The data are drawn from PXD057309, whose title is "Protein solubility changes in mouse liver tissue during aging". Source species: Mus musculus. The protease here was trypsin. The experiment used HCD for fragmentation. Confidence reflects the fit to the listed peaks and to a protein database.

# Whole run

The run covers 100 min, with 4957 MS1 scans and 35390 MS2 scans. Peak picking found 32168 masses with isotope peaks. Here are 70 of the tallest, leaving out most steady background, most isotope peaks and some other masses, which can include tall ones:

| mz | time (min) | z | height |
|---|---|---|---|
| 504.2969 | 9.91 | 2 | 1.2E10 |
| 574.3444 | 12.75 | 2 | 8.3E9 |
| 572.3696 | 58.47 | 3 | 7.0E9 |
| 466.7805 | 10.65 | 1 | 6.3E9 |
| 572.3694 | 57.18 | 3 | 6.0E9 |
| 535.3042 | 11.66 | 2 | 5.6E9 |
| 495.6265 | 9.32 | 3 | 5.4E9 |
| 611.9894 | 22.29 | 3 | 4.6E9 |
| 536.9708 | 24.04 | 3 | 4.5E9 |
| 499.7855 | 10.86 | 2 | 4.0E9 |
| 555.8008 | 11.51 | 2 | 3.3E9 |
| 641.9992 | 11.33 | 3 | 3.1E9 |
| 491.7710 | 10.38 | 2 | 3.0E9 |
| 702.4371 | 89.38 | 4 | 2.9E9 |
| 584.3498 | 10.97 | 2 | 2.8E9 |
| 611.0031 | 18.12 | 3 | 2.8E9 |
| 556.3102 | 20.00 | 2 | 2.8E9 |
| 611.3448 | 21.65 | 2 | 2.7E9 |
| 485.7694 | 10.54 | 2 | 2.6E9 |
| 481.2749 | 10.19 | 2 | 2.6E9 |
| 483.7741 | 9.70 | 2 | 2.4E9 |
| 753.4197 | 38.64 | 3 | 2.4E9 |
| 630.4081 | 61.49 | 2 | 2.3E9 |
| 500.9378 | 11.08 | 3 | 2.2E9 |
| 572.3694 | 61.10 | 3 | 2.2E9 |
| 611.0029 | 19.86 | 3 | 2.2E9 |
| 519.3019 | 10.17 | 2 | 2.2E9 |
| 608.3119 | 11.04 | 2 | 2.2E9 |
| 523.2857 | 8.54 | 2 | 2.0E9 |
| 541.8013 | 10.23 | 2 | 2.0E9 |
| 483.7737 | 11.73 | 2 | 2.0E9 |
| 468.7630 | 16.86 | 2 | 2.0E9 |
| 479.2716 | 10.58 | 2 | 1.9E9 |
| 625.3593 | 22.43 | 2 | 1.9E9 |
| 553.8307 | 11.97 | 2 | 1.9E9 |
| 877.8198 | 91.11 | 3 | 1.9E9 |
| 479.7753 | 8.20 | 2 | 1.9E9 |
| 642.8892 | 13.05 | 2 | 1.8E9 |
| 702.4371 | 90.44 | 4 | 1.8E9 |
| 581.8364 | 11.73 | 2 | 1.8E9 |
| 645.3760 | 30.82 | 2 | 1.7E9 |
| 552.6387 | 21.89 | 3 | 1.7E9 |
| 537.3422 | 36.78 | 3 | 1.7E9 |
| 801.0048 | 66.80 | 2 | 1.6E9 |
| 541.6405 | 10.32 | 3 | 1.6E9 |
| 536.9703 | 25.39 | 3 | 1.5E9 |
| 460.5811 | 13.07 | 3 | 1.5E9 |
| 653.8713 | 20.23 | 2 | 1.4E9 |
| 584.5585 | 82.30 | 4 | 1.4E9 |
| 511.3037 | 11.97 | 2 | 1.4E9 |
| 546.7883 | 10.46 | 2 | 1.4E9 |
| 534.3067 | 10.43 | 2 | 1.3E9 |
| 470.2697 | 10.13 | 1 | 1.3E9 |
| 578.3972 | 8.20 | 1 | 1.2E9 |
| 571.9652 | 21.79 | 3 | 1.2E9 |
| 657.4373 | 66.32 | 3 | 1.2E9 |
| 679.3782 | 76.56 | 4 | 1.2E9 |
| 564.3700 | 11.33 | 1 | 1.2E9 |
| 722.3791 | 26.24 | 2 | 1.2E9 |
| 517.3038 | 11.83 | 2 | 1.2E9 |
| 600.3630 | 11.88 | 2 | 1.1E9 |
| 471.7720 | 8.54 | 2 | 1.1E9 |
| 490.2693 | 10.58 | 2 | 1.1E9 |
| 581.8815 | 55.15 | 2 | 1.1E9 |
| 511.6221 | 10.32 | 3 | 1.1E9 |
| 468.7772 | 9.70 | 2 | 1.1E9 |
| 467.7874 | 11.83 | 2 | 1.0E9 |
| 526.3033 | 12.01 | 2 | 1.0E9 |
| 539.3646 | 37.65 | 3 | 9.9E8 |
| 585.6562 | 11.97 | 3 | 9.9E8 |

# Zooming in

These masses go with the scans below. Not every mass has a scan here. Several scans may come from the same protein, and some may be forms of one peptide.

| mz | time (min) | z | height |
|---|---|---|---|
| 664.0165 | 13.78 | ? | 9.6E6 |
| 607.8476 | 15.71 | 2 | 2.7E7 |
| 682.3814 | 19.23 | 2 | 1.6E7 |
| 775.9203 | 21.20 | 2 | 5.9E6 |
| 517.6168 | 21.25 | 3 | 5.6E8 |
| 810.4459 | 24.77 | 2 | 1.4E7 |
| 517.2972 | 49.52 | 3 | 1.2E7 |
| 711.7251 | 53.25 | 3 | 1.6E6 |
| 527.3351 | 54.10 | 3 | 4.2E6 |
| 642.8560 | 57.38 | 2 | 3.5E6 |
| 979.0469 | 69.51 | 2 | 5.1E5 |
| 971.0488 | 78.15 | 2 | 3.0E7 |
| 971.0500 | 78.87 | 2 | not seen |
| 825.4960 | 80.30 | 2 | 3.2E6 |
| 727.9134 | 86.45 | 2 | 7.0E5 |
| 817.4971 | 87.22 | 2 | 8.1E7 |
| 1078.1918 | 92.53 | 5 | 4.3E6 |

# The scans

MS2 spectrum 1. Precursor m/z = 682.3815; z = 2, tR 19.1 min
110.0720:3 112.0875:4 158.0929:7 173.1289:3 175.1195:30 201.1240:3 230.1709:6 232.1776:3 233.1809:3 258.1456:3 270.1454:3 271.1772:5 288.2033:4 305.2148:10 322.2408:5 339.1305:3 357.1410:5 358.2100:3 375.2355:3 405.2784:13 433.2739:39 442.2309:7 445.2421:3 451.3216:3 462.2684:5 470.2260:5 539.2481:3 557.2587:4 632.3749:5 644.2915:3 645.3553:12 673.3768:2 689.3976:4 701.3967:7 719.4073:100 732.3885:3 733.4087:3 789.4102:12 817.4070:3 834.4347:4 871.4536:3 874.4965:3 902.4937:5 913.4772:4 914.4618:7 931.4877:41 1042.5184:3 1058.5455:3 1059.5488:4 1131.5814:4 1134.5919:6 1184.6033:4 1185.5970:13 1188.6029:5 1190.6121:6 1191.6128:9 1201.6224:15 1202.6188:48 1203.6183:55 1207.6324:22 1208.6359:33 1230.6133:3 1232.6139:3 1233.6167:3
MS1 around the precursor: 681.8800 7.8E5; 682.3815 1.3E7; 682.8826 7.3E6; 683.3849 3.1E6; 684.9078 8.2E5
Fragment ions:
imm R-NH3 112.0875
y1-NH3 158.0929
int. IS-CO 173.1289
y1 175.1195
int. IS 201.1240
int. SGI 258.1456
y2-NH3 271.1772
y2 288.2033
tag ion 305.2148
int. PDSG 357.1410
y3-NH3 358.2100
y3 375.2355
a1 405.2784
b1 433.2739
y4-NH3 445.2421
y4 462.2684
int. PDSGI 470.2260
int. PDSGIS 557.2587
y6 632.3749
b3 645.3553
p-H2O++ 673.3768
y7-H2O 701.3967
y7 719.4073
b4 732.3885
b5 789.4102
y8-NH3 817.4070
y8 834.4347
a6 874.4965
b6 902.4937
y9-H2O 913.4772
y9-NH3 914.4618
y9 931.4877
b8-H2O 1058.5455
b8-H2O isotope 1059.5488
Matches:
  (tmtpro)-QPDSGISSIR | 0.99
From: Dolichyl-diphosphooligosaccharide--protein glycosyltransferase subunit 1 (Rpn1, Q91YQ5)

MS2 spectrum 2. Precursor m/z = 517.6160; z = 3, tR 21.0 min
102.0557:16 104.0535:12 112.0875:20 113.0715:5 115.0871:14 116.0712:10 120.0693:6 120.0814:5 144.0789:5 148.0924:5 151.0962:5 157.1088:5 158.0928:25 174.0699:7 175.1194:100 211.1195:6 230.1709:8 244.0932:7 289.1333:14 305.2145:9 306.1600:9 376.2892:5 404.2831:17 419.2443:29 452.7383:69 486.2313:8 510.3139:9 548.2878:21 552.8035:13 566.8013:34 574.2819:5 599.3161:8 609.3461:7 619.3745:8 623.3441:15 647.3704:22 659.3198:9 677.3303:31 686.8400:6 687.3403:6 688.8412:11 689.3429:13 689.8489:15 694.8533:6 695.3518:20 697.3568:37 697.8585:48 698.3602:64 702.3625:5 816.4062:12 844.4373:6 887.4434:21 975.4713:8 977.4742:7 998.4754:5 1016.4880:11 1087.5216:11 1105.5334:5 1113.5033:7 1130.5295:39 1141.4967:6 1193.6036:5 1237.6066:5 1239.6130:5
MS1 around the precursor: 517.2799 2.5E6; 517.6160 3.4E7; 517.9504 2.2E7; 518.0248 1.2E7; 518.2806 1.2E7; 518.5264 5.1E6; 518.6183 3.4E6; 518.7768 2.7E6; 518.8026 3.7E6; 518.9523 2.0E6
Fragment ions:
imm E 102.0557
imm M 104.0535
imm R-NH3 112.0875
y1-H2O 157.1088
y1-NH3 158.0928
y1 175.1194
int. NE 244.0932
y2-NH3 289.1333
tag ion 305.2145
y2 306.1600
a1 376.2892
b1 404.2831
y3 419.2443
y7++ 452.7383
int. EARE 486.2313
y4 548.2878
b7++ 566.8013
y9++ 574.2819
a3 619.3745
b8++ 623.3441
b3 647.3704
y5-H2O 659.3198
y5 677.3303
y6-NH3 816.4062
y7-NH3 887.4434
y8-NH3 1016.4880
y9-NH3 1130.5295
Matches:
  (tmtpro)-VNEAREELMR | 0.99
From: ADP-ribosylation factor 1 (Arf1, P84078) (or a close relative)

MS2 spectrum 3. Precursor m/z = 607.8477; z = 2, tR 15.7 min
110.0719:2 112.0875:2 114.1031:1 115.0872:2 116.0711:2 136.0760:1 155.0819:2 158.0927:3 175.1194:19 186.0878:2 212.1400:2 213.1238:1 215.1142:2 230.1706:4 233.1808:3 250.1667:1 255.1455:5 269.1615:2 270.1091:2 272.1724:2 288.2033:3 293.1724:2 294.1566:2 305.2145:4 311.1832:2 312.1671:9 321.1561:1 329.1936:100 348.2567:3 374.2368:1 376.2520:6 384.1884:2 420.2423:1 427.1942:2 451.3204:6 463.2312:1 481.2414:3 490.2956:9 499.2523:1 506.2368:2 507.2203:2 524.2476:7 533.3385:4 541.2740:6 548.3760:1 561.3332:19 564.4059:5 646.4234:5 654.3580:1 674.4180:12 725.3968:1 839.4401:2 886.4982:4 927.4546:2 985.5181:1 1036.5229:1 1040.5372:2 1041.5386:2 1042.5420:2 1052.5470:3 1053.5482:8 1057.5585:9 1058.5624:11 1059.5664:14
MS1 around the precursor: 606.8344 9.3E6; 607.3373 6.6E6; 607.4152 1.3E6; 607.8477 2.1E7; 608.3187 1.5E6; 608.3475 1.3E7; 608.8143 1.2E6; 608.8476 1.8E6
Fragment ions:
imm R-NH3 112.0875
int. GP 155.0819
y1-NH3 158.0927
y1 175.1194
int. NA 186.0878
y2-NH3 255.1455
int. PDG 270.1091
y2 272.1724
tag ion 305.2145
y3-H2O 311.1832
y3-NH3 312.1671
y3 329.1936
a1 348.2567
b1 376.2520
y4-NH3 427.1942
b2 490.2956
y5-NH3 524.2476
a3 533.3385
y5 541.2740
b3 561.3332
a4 646.4234
y6 654.3580
b4 674.4180
y7 725.3968
y8 839.4401
b6 886.4982
Matches:
  (tmtpro)-ANAIPDGPR | 0.99
From: Tyrosine--tRNA ligase, mitochondrial (Yars2, Q8BYL4)

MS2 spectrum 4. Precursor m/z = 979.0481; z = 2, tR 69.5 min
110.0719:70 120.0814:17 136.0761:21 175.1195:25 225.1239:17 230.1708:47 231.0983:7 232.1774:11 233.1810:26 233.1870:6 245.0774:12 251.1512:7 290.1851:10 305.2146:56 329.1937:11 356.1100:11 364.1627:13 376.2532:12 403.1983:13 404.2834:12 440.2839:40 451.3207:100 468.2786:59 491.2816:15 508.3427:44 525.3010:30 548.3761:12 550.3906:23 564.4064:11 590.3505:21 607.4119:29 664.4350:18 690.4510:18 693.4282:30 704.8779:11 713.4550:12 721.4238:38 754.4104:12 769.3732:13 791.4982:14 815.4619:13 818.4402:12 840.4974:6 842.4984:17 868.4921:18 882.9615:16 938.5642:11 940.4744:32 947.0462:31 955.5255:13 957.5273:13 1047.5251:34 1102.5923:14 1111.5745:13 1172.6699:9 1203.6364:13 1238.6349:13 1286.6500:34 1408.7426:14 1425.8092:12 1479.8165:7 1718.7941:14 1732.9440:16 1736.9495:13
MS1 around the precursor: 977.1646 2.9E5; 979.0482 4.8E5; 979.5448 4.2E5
Fragment ions:
imm F 120.0814
imm Y 136.0761
tag ion 305.2146
a1 440.2839
y1 451.3207
b1 468.2786
y2 508.3427
b2 525.3010
y3 607.4119
y4-CH4SO 690.4510
a4 693.4282
b4 721.4238
y5-CH4SO 791.4982
a5 840.4974
b5 868.4921
y6-CH4SO 938.5642
p-CH4SO++ 947.0462
b6 955.5255
b7 1102.5923
y8-CH4SO 1172.6699
b8 1203.6364
y11-CH4SO 1425.8092
Matches:
  (tmtpro)-YGPVFSFTM(ox)VGK(tmtpro) | 0.99
From: Lanosterol 14-alpha demethylase (Cyp51a1, Q8K0C4)
Probably co-isolated: (tmtpro)-ADYDREALLGVQEDVDEYVK(tmtpro), charge 3, m/z 979.18; its peaks: b2 491.2816, y2 550.3906, y3 713.4550, b4 769.3732, y4 842.4984, y5 957.5273, b8 1238.6349, b10 1408.7426

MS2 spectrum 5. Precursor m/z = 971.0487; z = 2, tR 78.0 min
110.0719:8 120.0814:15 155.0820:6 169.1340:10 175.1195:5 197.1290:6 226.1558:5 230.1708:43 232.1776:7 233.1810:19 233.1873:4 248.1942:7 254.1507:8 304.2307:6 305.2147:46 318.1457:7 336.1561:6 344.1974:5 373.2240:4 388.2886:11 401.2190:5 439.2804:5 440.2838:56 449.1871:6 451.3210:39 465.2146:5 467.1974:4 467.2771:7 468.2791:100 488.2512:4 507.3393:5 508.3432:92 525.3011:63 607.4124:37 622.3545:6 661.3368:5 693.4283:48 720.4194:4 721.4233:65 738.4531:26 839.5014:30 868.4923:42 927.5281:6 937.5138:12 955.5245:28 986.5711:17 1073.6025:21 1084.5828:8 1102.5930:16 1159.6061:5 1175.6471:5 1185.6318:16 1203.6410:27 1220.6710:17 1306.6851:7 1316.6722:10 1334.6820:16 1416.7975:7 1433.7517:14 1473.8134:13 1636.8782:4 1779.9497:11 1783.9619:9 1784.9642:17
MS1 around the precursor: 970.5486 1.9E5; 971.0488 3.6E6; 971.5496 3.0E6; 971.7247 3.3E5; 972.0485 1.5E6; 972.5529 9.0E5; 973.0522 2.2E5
Compared with scan 4, this peptide measures about 16.00 Da lighter. Recurring here: scan 4's b4, b5, b6, b7, b8, y1, y2 and y3.
Fragment ions:
imm F 120.0814
int. GP 155.0820
int. PV-CO 169.1340
int. PV 197.1290
int. GPV 254.1507
tag ion 305.2147
int. SFT-H2O 318.1457
int. SFT 336.1561
int. PVF 344.1974
int. GPVF 401.2190
a1 440.2838
y1 451.3210
int. SFTM 467.1974
b1 468.2791
y2 508.3432
b2 525.3011
y3 607.4124
b3 622.3545
a4 693.4283
b4 721.4233
y4 738.4531
y5 839.5014
b5 868.4923
a6 927.5281
b6-H2O 937.5138
b6 955.5245
y6 986.5711
y7 1073.6025
b7-H2O 1084.5828
b7 1102.5930
a8 1175.6471
b8-H2O 1185.6318
b8 1203.6410
y8 1220.6710
a9 1306.6851
b9-H2O 1316.6722
b9 1334.6820
y10 1416.7975
b10 1433.7517
y11 1473.8134
Matches:
  (tmtpro)-YGPVFSFTMVGK(tmtpro) | 0.99
From: Lanosterol 14-alpha demethylase (Cyp51a1, Q8K0C4)

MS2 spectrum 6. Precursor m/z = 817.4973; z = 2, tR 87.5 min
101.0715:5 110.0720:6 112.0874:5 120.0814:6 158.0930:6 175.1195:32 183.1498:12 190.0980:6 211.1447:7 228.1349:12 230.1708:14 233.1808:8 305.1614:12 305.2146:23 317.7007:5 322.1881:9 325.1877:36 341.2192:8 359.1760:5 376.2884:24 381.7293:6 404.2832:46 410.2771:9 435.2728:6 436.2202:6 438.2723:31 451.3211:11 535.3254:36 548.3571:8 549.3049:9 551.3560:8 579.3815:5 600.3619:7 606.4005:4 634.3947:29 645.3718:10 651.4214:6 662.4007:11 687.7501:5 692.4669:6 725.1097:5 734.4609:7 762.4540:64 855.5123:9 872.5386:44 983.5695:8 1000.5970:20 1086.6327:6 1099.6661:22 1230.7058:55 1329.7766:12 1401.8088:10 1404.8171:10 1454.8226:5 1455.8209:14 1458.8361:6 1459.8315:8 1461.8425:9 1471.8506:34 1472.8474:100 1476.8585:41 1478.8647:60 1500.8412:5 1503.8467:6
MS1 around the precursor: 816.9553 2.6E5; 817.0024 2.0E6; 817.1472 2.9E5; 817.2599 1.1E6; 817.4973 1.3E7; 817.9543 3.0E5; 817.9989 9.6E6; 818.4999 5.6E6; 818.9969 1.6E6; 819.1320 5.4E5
Fragment ions:
imm Q 101.0715
imm R-NH3 112.0874
imm F 120.0814
y1-NH3 158.0930
y1 175.1195
int. PI-CO 183.1498
int. PI 211.1447
int. VQ 228.1349
y2-NH3 305.1614
tag ion 305.2146
y2 322.1881
int. VQP 325.1877
int. INL 341.2192
int. MVQ 359.1760
a1 376.2884
b1 404.2832
y3 435.2728
int. VQPI 438.2723
b2 535.3254
y4 548.3571
int. PINLI 551.3560
a3 606.4005
b3 634.3947
y5-NH3 645.3718
y5 662.4007
a4 734.4609
b4 762.4540
y7-NH3 855.5123
y7 872.5386
y8-NH3 983.5695
y8 1000.5970
b7 1086.6327
y9 1099.6661
y10 1230.7058
Matches:
  (tmtpro)-VMVQPINLIFR | 0.99
From: Small nuclear ribonucleoprotein E (Snrpe, P62305)

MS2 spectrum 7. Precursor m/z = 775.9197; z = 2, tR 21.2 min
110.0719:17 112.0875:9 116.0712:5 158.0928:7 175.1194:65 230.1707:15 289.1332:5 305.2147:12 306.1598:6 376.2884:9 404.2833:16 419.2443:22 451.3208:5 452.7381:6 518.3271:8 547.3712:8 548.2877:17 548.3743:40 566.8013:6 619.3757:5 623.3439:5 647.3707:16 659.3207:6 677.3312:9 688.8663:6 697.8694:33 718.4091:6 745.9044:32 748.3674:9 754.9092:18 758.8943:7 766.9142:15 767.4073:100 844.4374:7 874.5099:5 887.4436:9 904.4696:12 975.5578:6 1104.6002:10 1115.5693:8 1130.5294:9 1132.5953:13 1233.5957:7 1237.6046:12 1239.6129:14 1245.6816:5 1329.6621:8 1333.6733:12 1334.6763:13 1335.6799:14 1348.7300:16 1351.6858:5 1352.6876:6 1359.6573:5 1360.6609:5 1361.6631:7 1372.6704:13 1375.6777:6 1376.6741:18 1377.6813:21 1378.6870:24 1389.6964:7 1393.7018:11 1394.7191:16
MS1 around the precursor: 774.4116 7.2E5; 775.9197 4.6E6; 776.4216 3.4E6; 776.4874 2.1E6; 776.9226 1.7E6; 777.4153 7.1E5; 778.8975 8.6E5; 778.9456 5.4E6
Same neutral mass as scan 2, in a different charge state and at about the same time. Shared peaks include scan 2's b7++, b8++, y1, y2, y3, y4, y5 and y7++.
Fragment ions:
imm R-NH3 112.0875
y1-NH3 158.0928
y1 175.1194
y2-NH3 289.1332
tag ion 305.2147
y2 306.1598
a1 376.2884
b1 404.2833
y3 419.2443
y7++ 452.7381
b2 518.3271
y4 548.2877
b7++ 566.8013
a3 619.3757
b8++ 623.3439
b3 647.3707
y5-H2O 659.3207
y5 677.3312
b9++ 688.8663
b4 718.4091
p-H2O++ 766.9142
p-NH3++ 767.4073
b5 874.5099
y7-NH3 887.4436
y7 904.4696
a7 1104.6002
b7-NH3 1115.5693
y9-NH3 1130.5294
b7 1132.5953
b8 1245.6816
Matches:
  (tmtpro)-VNEAREELMR | 0.99
From: ADP-ribosylation factor 1 (Arf1, P84078) (or a close relative)

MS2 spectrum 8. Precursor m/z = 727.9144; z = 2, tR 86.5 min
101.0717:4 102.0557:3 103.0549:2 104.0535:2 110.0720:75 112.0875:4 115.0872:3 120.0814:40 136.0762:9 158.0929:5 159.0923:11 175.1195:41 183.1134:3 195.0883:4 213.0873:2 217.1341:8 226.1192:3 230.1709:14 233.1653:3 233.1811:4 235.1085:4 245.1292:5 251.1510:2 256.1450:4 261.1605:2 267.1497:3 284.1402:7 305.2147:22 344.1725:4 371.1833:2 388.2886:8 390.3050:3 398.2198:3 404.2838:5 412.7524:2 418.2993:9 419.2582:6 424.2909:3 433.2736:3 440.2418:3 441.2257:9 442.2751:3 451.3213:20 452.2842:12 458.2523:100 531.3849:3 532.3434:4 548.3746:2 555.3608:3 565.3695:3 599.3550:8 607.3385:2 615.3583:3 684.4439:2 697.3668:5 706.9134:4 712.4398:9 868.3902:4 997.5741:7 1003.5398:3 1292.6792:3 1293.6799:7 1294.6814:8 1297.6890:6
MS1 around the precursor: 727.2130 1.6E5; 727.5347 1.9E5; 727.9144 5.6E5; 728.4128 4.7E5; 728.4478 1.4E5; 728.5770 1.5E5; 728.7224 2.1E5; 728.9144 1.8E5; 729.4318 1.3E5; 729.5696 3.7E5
Fragment ions:
imm R-NH3 112.0875
imm F 120.0814
y1-NH3 158.0929
imm W 159.0923
y1 175.1195
int. DP 213.0873
int. FL-CO 233.1653
int. PW-CO 256.1450
int. FL 261.1605
int. PW 284.1402
tag ion 305.2147
y2-NH3 344.1725
a1 424.2909
y3-H2O 440.2418
y3-NH3 441.2257
b1 452.2842
y3 458.2523
b2 599.3550
a3 684.4439
b3 712.4398
b6 997.5741
y8 1003.5398
Matches:
  (tmtpro)-FFLLGDPWR | 0.90
From: Sialic acid-binding Ig-like lectin 12 (Siglec12, Q91Y57)

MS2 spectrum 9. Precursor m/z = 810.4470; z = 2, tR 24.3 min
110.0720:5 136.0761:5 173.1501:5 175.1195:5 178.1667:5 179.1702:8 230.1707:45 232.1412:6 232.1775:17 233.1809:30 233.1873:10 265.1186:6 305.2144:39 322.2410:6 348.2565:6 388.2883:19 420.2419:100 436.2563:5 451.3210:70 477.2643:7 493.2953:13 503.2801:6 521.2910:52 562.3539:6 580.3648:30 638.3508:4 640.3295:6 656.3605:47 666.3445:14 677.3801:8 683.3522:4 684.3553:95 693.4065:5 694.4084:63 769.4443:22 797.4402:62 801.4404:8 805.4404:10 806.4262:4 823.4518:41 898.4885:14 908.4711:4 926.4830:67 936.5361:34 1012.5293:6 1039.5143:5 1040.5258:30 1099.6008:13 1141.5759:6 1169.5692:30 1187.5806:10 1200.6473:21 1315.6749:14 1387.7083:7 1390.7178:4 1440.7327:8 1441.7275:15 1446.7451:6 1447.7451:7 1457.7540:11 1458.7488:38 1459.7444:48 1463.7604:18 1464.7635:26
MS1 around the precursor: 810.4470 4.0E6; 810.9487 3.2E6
Fragment ions:
imm Y 136.0761
int. TY 265.1186
tag ion 305.2144
b1 420.2419
y1 451.3210
a2 493.2953
b2-H2O 503.2801
b2 521.2910
y2-H2O 562.3539
y2 580.3648
a3 656.3605
b3-H2O 666.3445
y3-NH3 677.3801
b3 684.3553
y3 694.4084
a4 769.4443
b4 797.4402
p-H2O++ 801.4404
y4-H2O 805.4404
y4-NH3 806.4262
y4 823.4518
a5 898.4885
b5-H2O 908.4711
b5 926.4830
y5 936.5361
a6 1012.5293
b6 1040.5258
y6 1099.6008
a7 1141.5759
b7 1169.5692
y7 1200.6473
Matches:
  (tmtpro)-DTYLENEK(tmtpro) | 0.99
From: Dolichyl-diphosphooligosaccharide--protein glycosyltransferase subunit 1 (Rpn1, Q91YQ5)

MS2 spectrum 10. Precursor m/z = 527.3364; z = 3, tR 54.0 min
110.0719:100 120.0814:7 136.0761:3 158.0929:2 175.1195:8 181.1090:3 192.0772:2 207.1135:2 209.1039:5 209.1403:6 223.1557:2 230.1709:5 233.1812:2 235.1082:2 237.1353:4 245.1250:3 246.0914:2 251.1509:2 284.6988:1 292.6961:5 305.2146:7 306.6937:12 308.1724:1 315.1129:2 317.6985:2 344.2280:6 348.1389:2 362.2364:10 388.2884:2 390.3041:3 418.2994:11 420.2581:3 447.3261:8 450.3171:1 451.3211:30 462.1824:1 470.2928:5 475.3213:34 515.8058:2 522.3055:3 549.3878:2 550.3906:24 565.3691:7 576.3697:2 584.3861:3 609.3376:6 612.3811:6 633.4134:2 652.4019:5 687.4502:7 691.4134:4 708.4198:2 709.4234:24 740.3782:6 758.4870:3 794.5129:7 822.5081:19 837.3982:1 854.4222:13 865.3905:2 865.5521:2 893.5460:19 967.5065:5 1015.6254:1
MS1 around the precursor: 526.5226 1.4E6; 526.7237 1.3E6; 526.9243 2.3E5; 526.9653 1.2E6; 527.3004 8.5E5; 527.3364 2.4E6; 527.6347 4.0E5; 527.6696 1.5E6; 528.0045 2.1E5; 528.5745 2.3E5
Fragment ions:
imm H 110.0719
imm F 120.0814
int. AH-CO 181.1090
int. FS-CO 207.1135
int. AH 209.1039
int. HV-CO 209.1403
int. FS 235.1082
int. HV 237.1353
tag ion 305.2146
int. AHV 308.1724
y3++ 344.2280
a1 390.3041
b1 418.2994
y1 451.3211
b7++ 515.8058
y2 550.3906
b2 565.3691
b3 652.4019
y3 687.4502
b4-H2O 691.4134
b4 709.4234
y4 758.4870
a5 794.5129
b5 822.5081
a6 865.5521
b6 893.5460
y7 1015.6254
Matches:
  (tmtpro)-LFSGLAHVK(tmtpro) | 0.99
From: Lambda-crystallin homolog (Cryl1, Q99KP3)

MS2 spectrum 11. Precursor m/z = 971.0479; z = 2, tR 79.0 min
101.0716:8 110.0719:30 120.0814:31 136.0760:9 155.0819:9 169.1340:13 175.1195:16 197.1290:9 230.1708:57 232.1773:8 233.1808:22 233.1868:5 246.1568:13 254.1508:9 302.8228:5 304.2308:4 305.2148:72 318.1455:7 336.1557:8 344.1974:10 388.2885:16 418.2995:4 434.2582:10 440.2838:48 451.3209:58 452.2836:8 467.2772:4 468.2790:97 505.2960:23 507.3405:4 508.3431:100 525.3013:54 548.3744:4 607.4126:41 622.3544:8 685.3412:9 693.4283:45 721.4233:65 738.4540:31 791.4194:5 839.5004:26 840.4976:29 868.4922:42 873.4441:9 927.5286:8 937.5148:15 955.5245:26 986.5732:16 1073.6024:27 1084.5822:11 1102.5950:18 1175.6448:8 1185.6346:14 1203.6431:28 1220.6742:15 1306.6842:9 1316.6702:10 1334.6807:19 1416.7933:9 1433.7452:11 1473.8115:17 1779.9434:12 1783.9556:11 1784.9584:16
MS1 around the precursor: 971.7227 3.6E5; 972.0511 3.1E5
The same precursor as scan 5. Shared peaks include scan 5's y3, y4, y5, y6, y7, y8, y10 and y11.
Fragment ions:
imm F 120.0814
imm Y 136.0760
int. GP 155.0819
int. PV-CO 169.1340
int. PV 197.1290
int. GPV 254.1508
tag ion 305.2148
int. SFT-H2O 318.1455
int. SFT 336.1557
int. PVF 344.1974
a1 440.2838
y1 451.3209
b1 468.2790
y2 508.3431
b2 525.3013
y3 607.4126
b3 622.3544
a4 693.4283
b4 721.4233
y4 738.4540
y5 839.5004
a5 840.4976
b5 868.4922
a6 927.5286
b6-H2O 937.5148
b6 955.5245
y6 986.5732
y7 1073.6024
b7-H2O 1084.5822
b7 1102.5950
a8 1175.6448
b8-H2O 1185.6346
b8 1203.6431
y8 1220.6742
a9 1306.6842
b9-H2O 1316.6702
b9 1334.6807
y10 1416.7933
b10 1433.7452
y11 1473.8115
Matches:
  (tmtpro)-YGPVFSFTMVGK(tmtpro) | 0.99
From: Lanosterol 14-alpha demethylase (Cyp51a1, Q8K0C4)

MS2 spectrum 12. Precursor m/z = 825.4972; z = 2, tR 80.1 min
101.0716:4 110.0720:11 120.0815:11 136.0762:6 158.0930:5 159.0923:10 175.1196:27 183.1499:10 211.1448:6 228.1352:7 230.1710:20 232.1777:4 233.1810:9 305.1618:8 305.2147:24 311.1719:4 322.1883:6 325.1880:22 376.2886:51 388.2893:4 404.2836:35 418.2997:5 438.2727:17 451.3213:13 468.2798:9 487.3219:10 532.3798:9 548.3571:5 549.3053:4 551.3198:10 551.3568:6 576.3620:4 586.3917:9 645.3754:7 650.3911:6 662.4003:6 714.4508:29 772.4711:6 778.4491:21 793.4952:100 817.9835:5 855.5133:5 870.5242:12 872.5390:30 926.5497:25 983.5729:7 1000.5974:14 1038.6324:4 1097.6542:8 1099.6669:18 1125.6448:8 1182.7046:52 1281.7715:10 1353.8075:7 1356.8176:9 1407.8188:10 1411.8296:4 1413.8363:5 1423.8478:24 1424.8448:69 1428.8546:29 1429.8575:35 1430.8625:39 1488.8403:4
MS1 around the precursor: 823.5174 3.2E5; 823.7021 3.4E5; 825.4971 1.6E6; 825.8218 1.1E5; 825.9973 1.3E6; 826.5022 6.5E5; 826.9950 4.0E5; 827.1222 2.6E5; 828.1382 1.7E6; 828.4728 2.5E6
Against scan 6, this peptide measures about 16.00 Da heavier. The peaks in common include scan 6's b1, y1, y2, y4, y5, y7, y8 and y9. Moved by the same mass: scan 6's b2 to 551.3198, b3 to 650.3911, b4 to 778.4491.
Fragment ions:
imm Q 101.0716
imm F 120.0815
y1-NH3 158.0930
y1 175.1196
y2-NH3 305.1618
tag ion 305.2147
y2 322.1883
int. VQP 325.1880
a1 376.2886
b1 404.2836
int. VQPI 438.2727
b2-CH4SO 487.3219
y4 548.3571
b2 551.3198
int. PINLI 551.3568
b3-CH4SO 586.3917
y5-NH3 645.3754
b3 650.3911
y5 662.4003
b4-CH4SO 714.4508
b4 778.4491
p-CH4SO++ 793.4952
y7-NH3 855.5133
y7 872.5390
y8-NH3 983.5729
y8 1000.5974
b7-CH4SO 1038.6324
y9 1099.6669
y10-CH4SO 1182.7046
Matches:
  (tmtpro)-VM(ox)VQPINLIFR | 0.99
From: Small nuclear ribonucleoprotein E (Snrpe, P62305)

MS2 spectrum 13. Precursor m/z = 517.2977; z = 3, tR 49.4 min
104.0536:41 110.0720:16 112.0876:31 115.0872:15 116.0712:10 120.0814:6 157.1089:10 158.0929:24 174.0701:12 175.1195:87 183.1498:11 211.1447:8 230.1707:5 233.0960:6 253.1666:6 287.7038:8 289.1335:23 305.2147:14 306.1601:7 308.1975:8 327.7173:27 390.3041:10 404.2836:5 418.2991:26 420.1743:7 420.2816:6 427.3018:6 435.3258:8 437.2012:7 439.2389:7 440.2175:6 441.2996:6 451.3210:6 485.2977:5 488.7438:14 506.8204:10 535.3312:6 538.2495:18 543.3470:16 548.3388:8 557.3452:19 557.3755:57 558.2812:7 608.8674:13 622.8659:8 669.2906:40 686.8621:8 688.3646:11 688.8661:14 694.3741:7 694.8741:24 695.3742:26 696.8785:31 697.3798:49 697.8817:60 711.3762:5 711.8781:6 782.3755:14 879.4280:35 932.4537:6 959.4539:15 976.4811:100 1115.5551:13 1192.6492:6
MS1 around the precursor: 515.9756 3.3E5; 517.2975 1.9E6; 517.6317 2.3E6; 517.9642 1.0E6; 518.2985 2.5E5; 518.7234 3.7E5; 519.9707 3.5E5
Fragment ions:
imm M 104.0536
imm R-NH3 112.0876
y1-H2O 157.1089
y1-NH3 158.0929
y1 175.1195
int. PI-CO 183.1498
int. PI 211.1447
int. MT 233.0960
b2++ 287.7038
y2-NH3 289.1335
tag ion 305.2147
y2 306.1601
int. PPI 308.1975
b3-NH3++ 327.7173
a1 390.3041
b1 418.2991
y3-NH3 420.1743
y3 437.2012
int. PPIM 439.2389
y7++ 440.2175
b5++ 441.2996
y8++ 488.7438
b6++ 506.8204
y4 538.2495
b7-H2O++ 548.3388
b7++ 557.3452
b2-NH3 557.3755
y9-NH3++ 558.2812
b8++ 622.8659
y5 669.2906
y6 782.3755
y7 879.4280
y8-NH3 959.4539
y8 976.4811
y9-NH3 1115.5551
Matches:
  (tmtpro)-LRPPIMTMMR | 0.99
From: Lanosterol 14-alpha demethylase (Cyp51a1, Q8K0C4)

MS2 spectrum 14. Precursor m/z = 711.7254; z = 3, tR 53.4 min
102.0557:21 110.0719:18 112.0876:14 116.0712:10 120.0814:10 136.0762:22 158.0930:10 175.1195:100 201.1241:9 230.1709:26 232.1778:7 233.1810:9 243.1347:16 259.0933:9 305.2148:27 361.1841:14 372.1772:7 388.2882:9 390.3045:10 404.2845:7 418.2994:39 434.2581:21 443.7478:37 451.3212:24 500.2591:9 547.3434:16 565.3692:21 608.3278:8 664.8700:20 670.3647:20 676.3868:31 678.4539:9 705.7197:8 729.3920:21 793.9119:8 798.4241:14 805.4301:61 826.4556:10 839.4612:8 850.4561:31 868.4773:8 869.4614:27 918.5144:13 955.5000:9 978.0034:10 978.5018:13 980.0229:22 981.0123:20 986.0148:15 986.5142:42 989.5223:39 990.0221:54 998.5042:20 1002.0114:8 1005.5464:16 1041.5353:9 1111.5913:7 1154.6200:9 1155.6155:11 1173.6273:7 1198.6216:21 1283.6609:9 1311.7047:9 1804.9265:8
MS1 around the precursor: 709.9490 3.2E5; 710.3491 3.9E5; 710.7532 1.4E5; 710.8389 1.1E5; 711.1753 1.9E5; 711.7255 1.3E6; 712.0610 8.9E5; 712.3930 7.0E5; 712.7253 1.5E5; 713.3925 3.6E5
Fragment ions:
imm E 102.0557
imm R-NH3 112.0876
y1-NH3 158.0930
y1 175.1195
int. LS 201.1241
int. LE 243.1347
int. EE 259.0933
tag ion 305.2148
y3 361.1841
int. LEE 372.1772
b1 434.2581
y8++ 443.7478
y4-NH3 500.2591
b2 547.3434
y11++ 608.3278
y12++ 664.8700
y6-NH3 670.3647
b3 676.3868
p-H2O+++ 705.7197
y13++ 729.3920
y14++ 793.9119
y7-NH3 798.4241
b4 805.4301
y15++ 850.4561
y8-H2O 868.4773
y8-NH3 869.4614
b5 918.5144
b15++ 980.0229
y9-NH3 998.5042
b6 1005.5464
y10-NH3 1111.5913
y11-NH3 1198.6216
y12-NH3 1311.7047
Matches:
  (tmtpro)-ELEELSLEAQGIRADR | 0.99
From: Eukaryotic translation initiation factor 5B (Eif5b, Q05D44)

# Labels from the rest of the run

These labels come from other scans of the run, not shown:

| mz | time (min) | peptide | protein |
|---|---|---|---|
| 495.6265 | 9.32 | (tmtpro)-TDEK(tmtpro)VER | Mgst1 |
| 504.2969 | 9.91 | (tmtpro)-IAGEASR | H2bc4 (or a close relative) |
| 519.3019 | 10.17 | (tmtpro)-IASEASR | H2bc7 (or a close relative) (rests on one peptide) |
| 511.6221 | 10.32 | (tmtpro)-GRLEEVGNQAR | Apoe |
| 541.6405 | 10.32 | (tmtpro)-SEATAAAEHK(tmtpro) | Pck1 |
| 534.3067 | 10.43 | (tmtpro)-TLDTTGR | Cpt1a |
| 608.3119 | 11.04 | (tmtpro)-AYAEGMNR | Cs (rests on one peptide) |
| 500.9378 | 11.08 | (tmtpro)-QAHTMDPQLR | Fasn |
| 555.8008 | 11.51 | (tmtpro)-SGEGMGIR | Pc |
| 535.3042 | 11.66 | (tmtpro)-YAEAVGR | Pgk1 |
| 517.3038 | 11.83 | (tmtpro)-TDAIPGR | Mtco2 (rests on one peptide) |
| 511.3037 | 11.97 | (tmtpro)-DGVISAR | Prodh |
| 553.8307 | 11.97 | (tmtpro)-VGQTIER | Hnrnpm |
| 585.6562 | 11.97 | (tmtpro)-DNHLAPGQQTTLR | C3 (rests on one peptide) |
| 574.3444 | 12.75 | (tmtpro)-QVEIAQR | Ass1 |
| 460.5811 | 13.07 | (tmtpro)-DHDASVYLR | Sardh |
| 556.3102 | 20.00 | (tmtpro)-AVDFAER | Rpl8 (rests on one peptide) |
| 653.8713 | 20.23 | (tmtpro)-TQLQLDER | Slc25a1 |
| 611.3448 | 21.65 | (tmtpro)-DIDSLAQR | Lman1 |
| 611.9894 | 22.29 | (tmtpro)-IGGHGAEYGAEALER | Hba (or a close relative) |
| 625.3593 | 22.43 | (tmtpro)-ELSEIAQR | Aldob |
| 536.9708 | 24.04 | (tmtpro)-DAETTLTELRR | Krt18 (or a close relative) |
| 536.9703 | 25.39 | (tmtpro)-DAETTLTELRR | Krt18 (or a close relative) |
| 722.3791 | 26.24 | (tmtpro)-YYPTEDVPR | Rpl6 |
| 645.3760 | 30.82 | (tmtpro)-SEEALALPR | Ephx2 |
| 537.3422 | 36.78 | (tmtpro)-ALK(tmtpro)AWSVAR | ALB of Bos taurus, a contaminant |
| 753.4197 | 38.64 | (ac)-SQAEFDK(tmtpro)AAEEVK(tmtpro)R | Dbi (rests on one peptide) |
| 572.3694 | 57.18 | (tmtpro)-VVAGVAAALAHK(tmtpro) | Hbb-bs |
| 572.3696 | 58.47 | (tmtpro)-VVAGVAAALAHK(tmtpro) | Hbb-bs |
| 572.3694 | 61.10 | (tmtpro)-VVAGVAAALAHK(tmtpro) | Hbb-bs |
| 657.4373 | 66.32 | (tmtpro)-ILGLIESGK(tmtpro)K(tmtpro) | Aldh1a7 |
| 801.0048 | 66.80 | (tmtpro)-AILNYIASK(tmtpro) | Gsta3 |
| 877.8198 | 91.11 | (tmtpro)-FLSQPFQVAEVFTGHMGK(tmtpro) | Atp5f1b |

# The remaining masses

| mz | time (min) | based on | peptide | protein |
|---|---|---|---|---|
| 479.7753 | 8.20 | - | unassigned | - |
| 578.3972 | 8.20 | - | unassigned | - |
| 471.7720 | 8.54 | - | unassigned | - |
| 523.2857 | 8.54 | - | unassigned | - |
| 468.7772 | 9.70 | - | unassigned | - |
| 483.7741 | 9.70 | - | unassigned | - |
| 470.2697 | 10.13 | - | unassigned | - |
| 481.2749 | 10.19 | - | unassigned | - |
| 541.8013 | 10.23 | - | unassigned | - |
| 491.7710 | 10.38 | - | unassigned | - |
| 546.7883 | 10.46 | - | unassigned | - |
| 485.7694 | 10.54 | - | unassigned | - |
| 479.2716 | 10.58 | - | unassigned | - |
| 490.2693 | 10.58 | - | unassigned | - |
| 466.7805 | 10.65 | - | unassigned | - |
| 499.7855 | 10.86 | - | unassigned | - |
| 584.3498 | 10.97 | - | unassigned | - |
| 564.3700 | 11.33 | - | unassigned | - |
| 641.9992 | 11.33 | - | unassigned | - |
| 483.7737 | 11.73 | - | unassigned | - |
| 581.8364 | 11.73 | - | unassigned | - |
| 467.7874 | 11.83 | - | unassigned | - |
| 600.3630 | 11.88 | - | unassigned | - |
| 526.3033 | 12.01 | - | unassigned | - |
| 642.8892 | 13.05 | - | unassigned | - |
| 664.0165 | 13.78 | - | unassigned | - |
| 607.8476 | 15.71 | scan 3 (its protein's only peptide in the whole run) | (tmtpro)-ANAIPDGPR | Yars2 (rests on one peptide) |
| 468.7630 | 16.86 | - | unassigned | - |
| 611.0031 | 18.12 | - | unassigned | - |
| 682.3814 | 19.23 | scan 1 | (tmtpro)-QPDSGISSIR | Rpn1 |
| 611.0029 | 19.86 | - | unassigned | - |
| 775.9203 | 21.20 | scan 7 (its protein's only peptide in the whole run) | (tmtpro)-VNEAREELMR | Arf1 (or a close relative) (rests on one peptide) |
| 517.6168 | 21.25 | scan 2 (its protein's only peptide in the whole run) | (tmtpro)-VNEAREELMR | Arf1 (or a close relative) (rests on one peptide) |
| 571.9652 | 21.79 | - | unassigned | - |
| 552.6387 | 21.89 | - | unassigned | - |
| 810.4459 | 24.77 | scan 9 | (tmtpro)-DTYLENEK(tmtpro) | Rpn1 |
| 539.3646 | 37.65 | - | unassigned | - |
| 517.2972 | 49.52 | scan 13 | (tmtpro)-LRPPIMTMMR | Cyp51a1 |
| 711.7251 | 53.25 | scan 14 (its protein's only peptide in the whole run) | (tmtpro)-ELEELSLEAQGIRADR | Eif5b (rests on one peptide) |
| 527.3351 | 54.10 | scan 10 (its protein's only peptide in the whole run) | (tmtpro)-LFSGLAHVK(tmtpro) | Cryl1 (rests on one peptide) |
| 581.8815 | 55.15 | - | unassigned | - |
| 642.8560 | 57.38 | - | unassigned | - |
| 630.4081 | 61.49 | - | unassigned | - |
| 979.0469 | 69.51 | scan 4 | (tmtpro)-YGPVFSFTM(ox)VGK(tmtpro) | Cyp51a1 |
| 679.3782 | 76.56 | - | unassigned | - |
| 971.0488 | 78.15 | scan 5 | (tmtpro)-YGPVFSFTMVGK(tmtpro) | Cyp51a1 |
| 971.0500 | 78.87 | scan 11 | (tmtpro)-YGPVFSFTMVGK(tmtpro) | Cyp51a1 |
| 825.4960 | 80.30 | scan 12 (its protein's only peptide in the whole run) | (tmtpro)-VM(ox)VQPINLIFR | Snrpe (rests on one peptide) |
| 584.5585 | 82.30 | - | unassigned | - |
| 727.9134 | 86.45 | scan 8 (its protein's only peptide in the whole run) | (tmtpro)-FFLLGDPWR | Siglec12 (rests on one peptide) |
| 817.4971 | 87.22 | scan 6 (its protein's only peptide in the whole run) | (tmtpro)-VMVQPINLIFR | Snrpe (rests on one peptide) |
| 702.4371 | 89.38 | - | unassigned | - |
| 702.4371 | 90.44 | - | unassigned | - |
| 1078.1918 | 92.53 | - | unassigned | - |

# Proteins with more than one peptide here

- Scans 1 and 9: 2 peptides of Dolichyl-diphosphooligosaccharide--protein glycosyltransferase subunit 1 (Rpn1, Q91YQ5). These scans cover residues 270-279 and 581-588 of its 608 residues.
- Scans 4, 5, 11 and 13: 2 peptides of Lanosterol 14-alpha demethylase (Cyp51a1, Q8K0C4). These scans cover residues 92-103 and 373-382 of its 503 residues.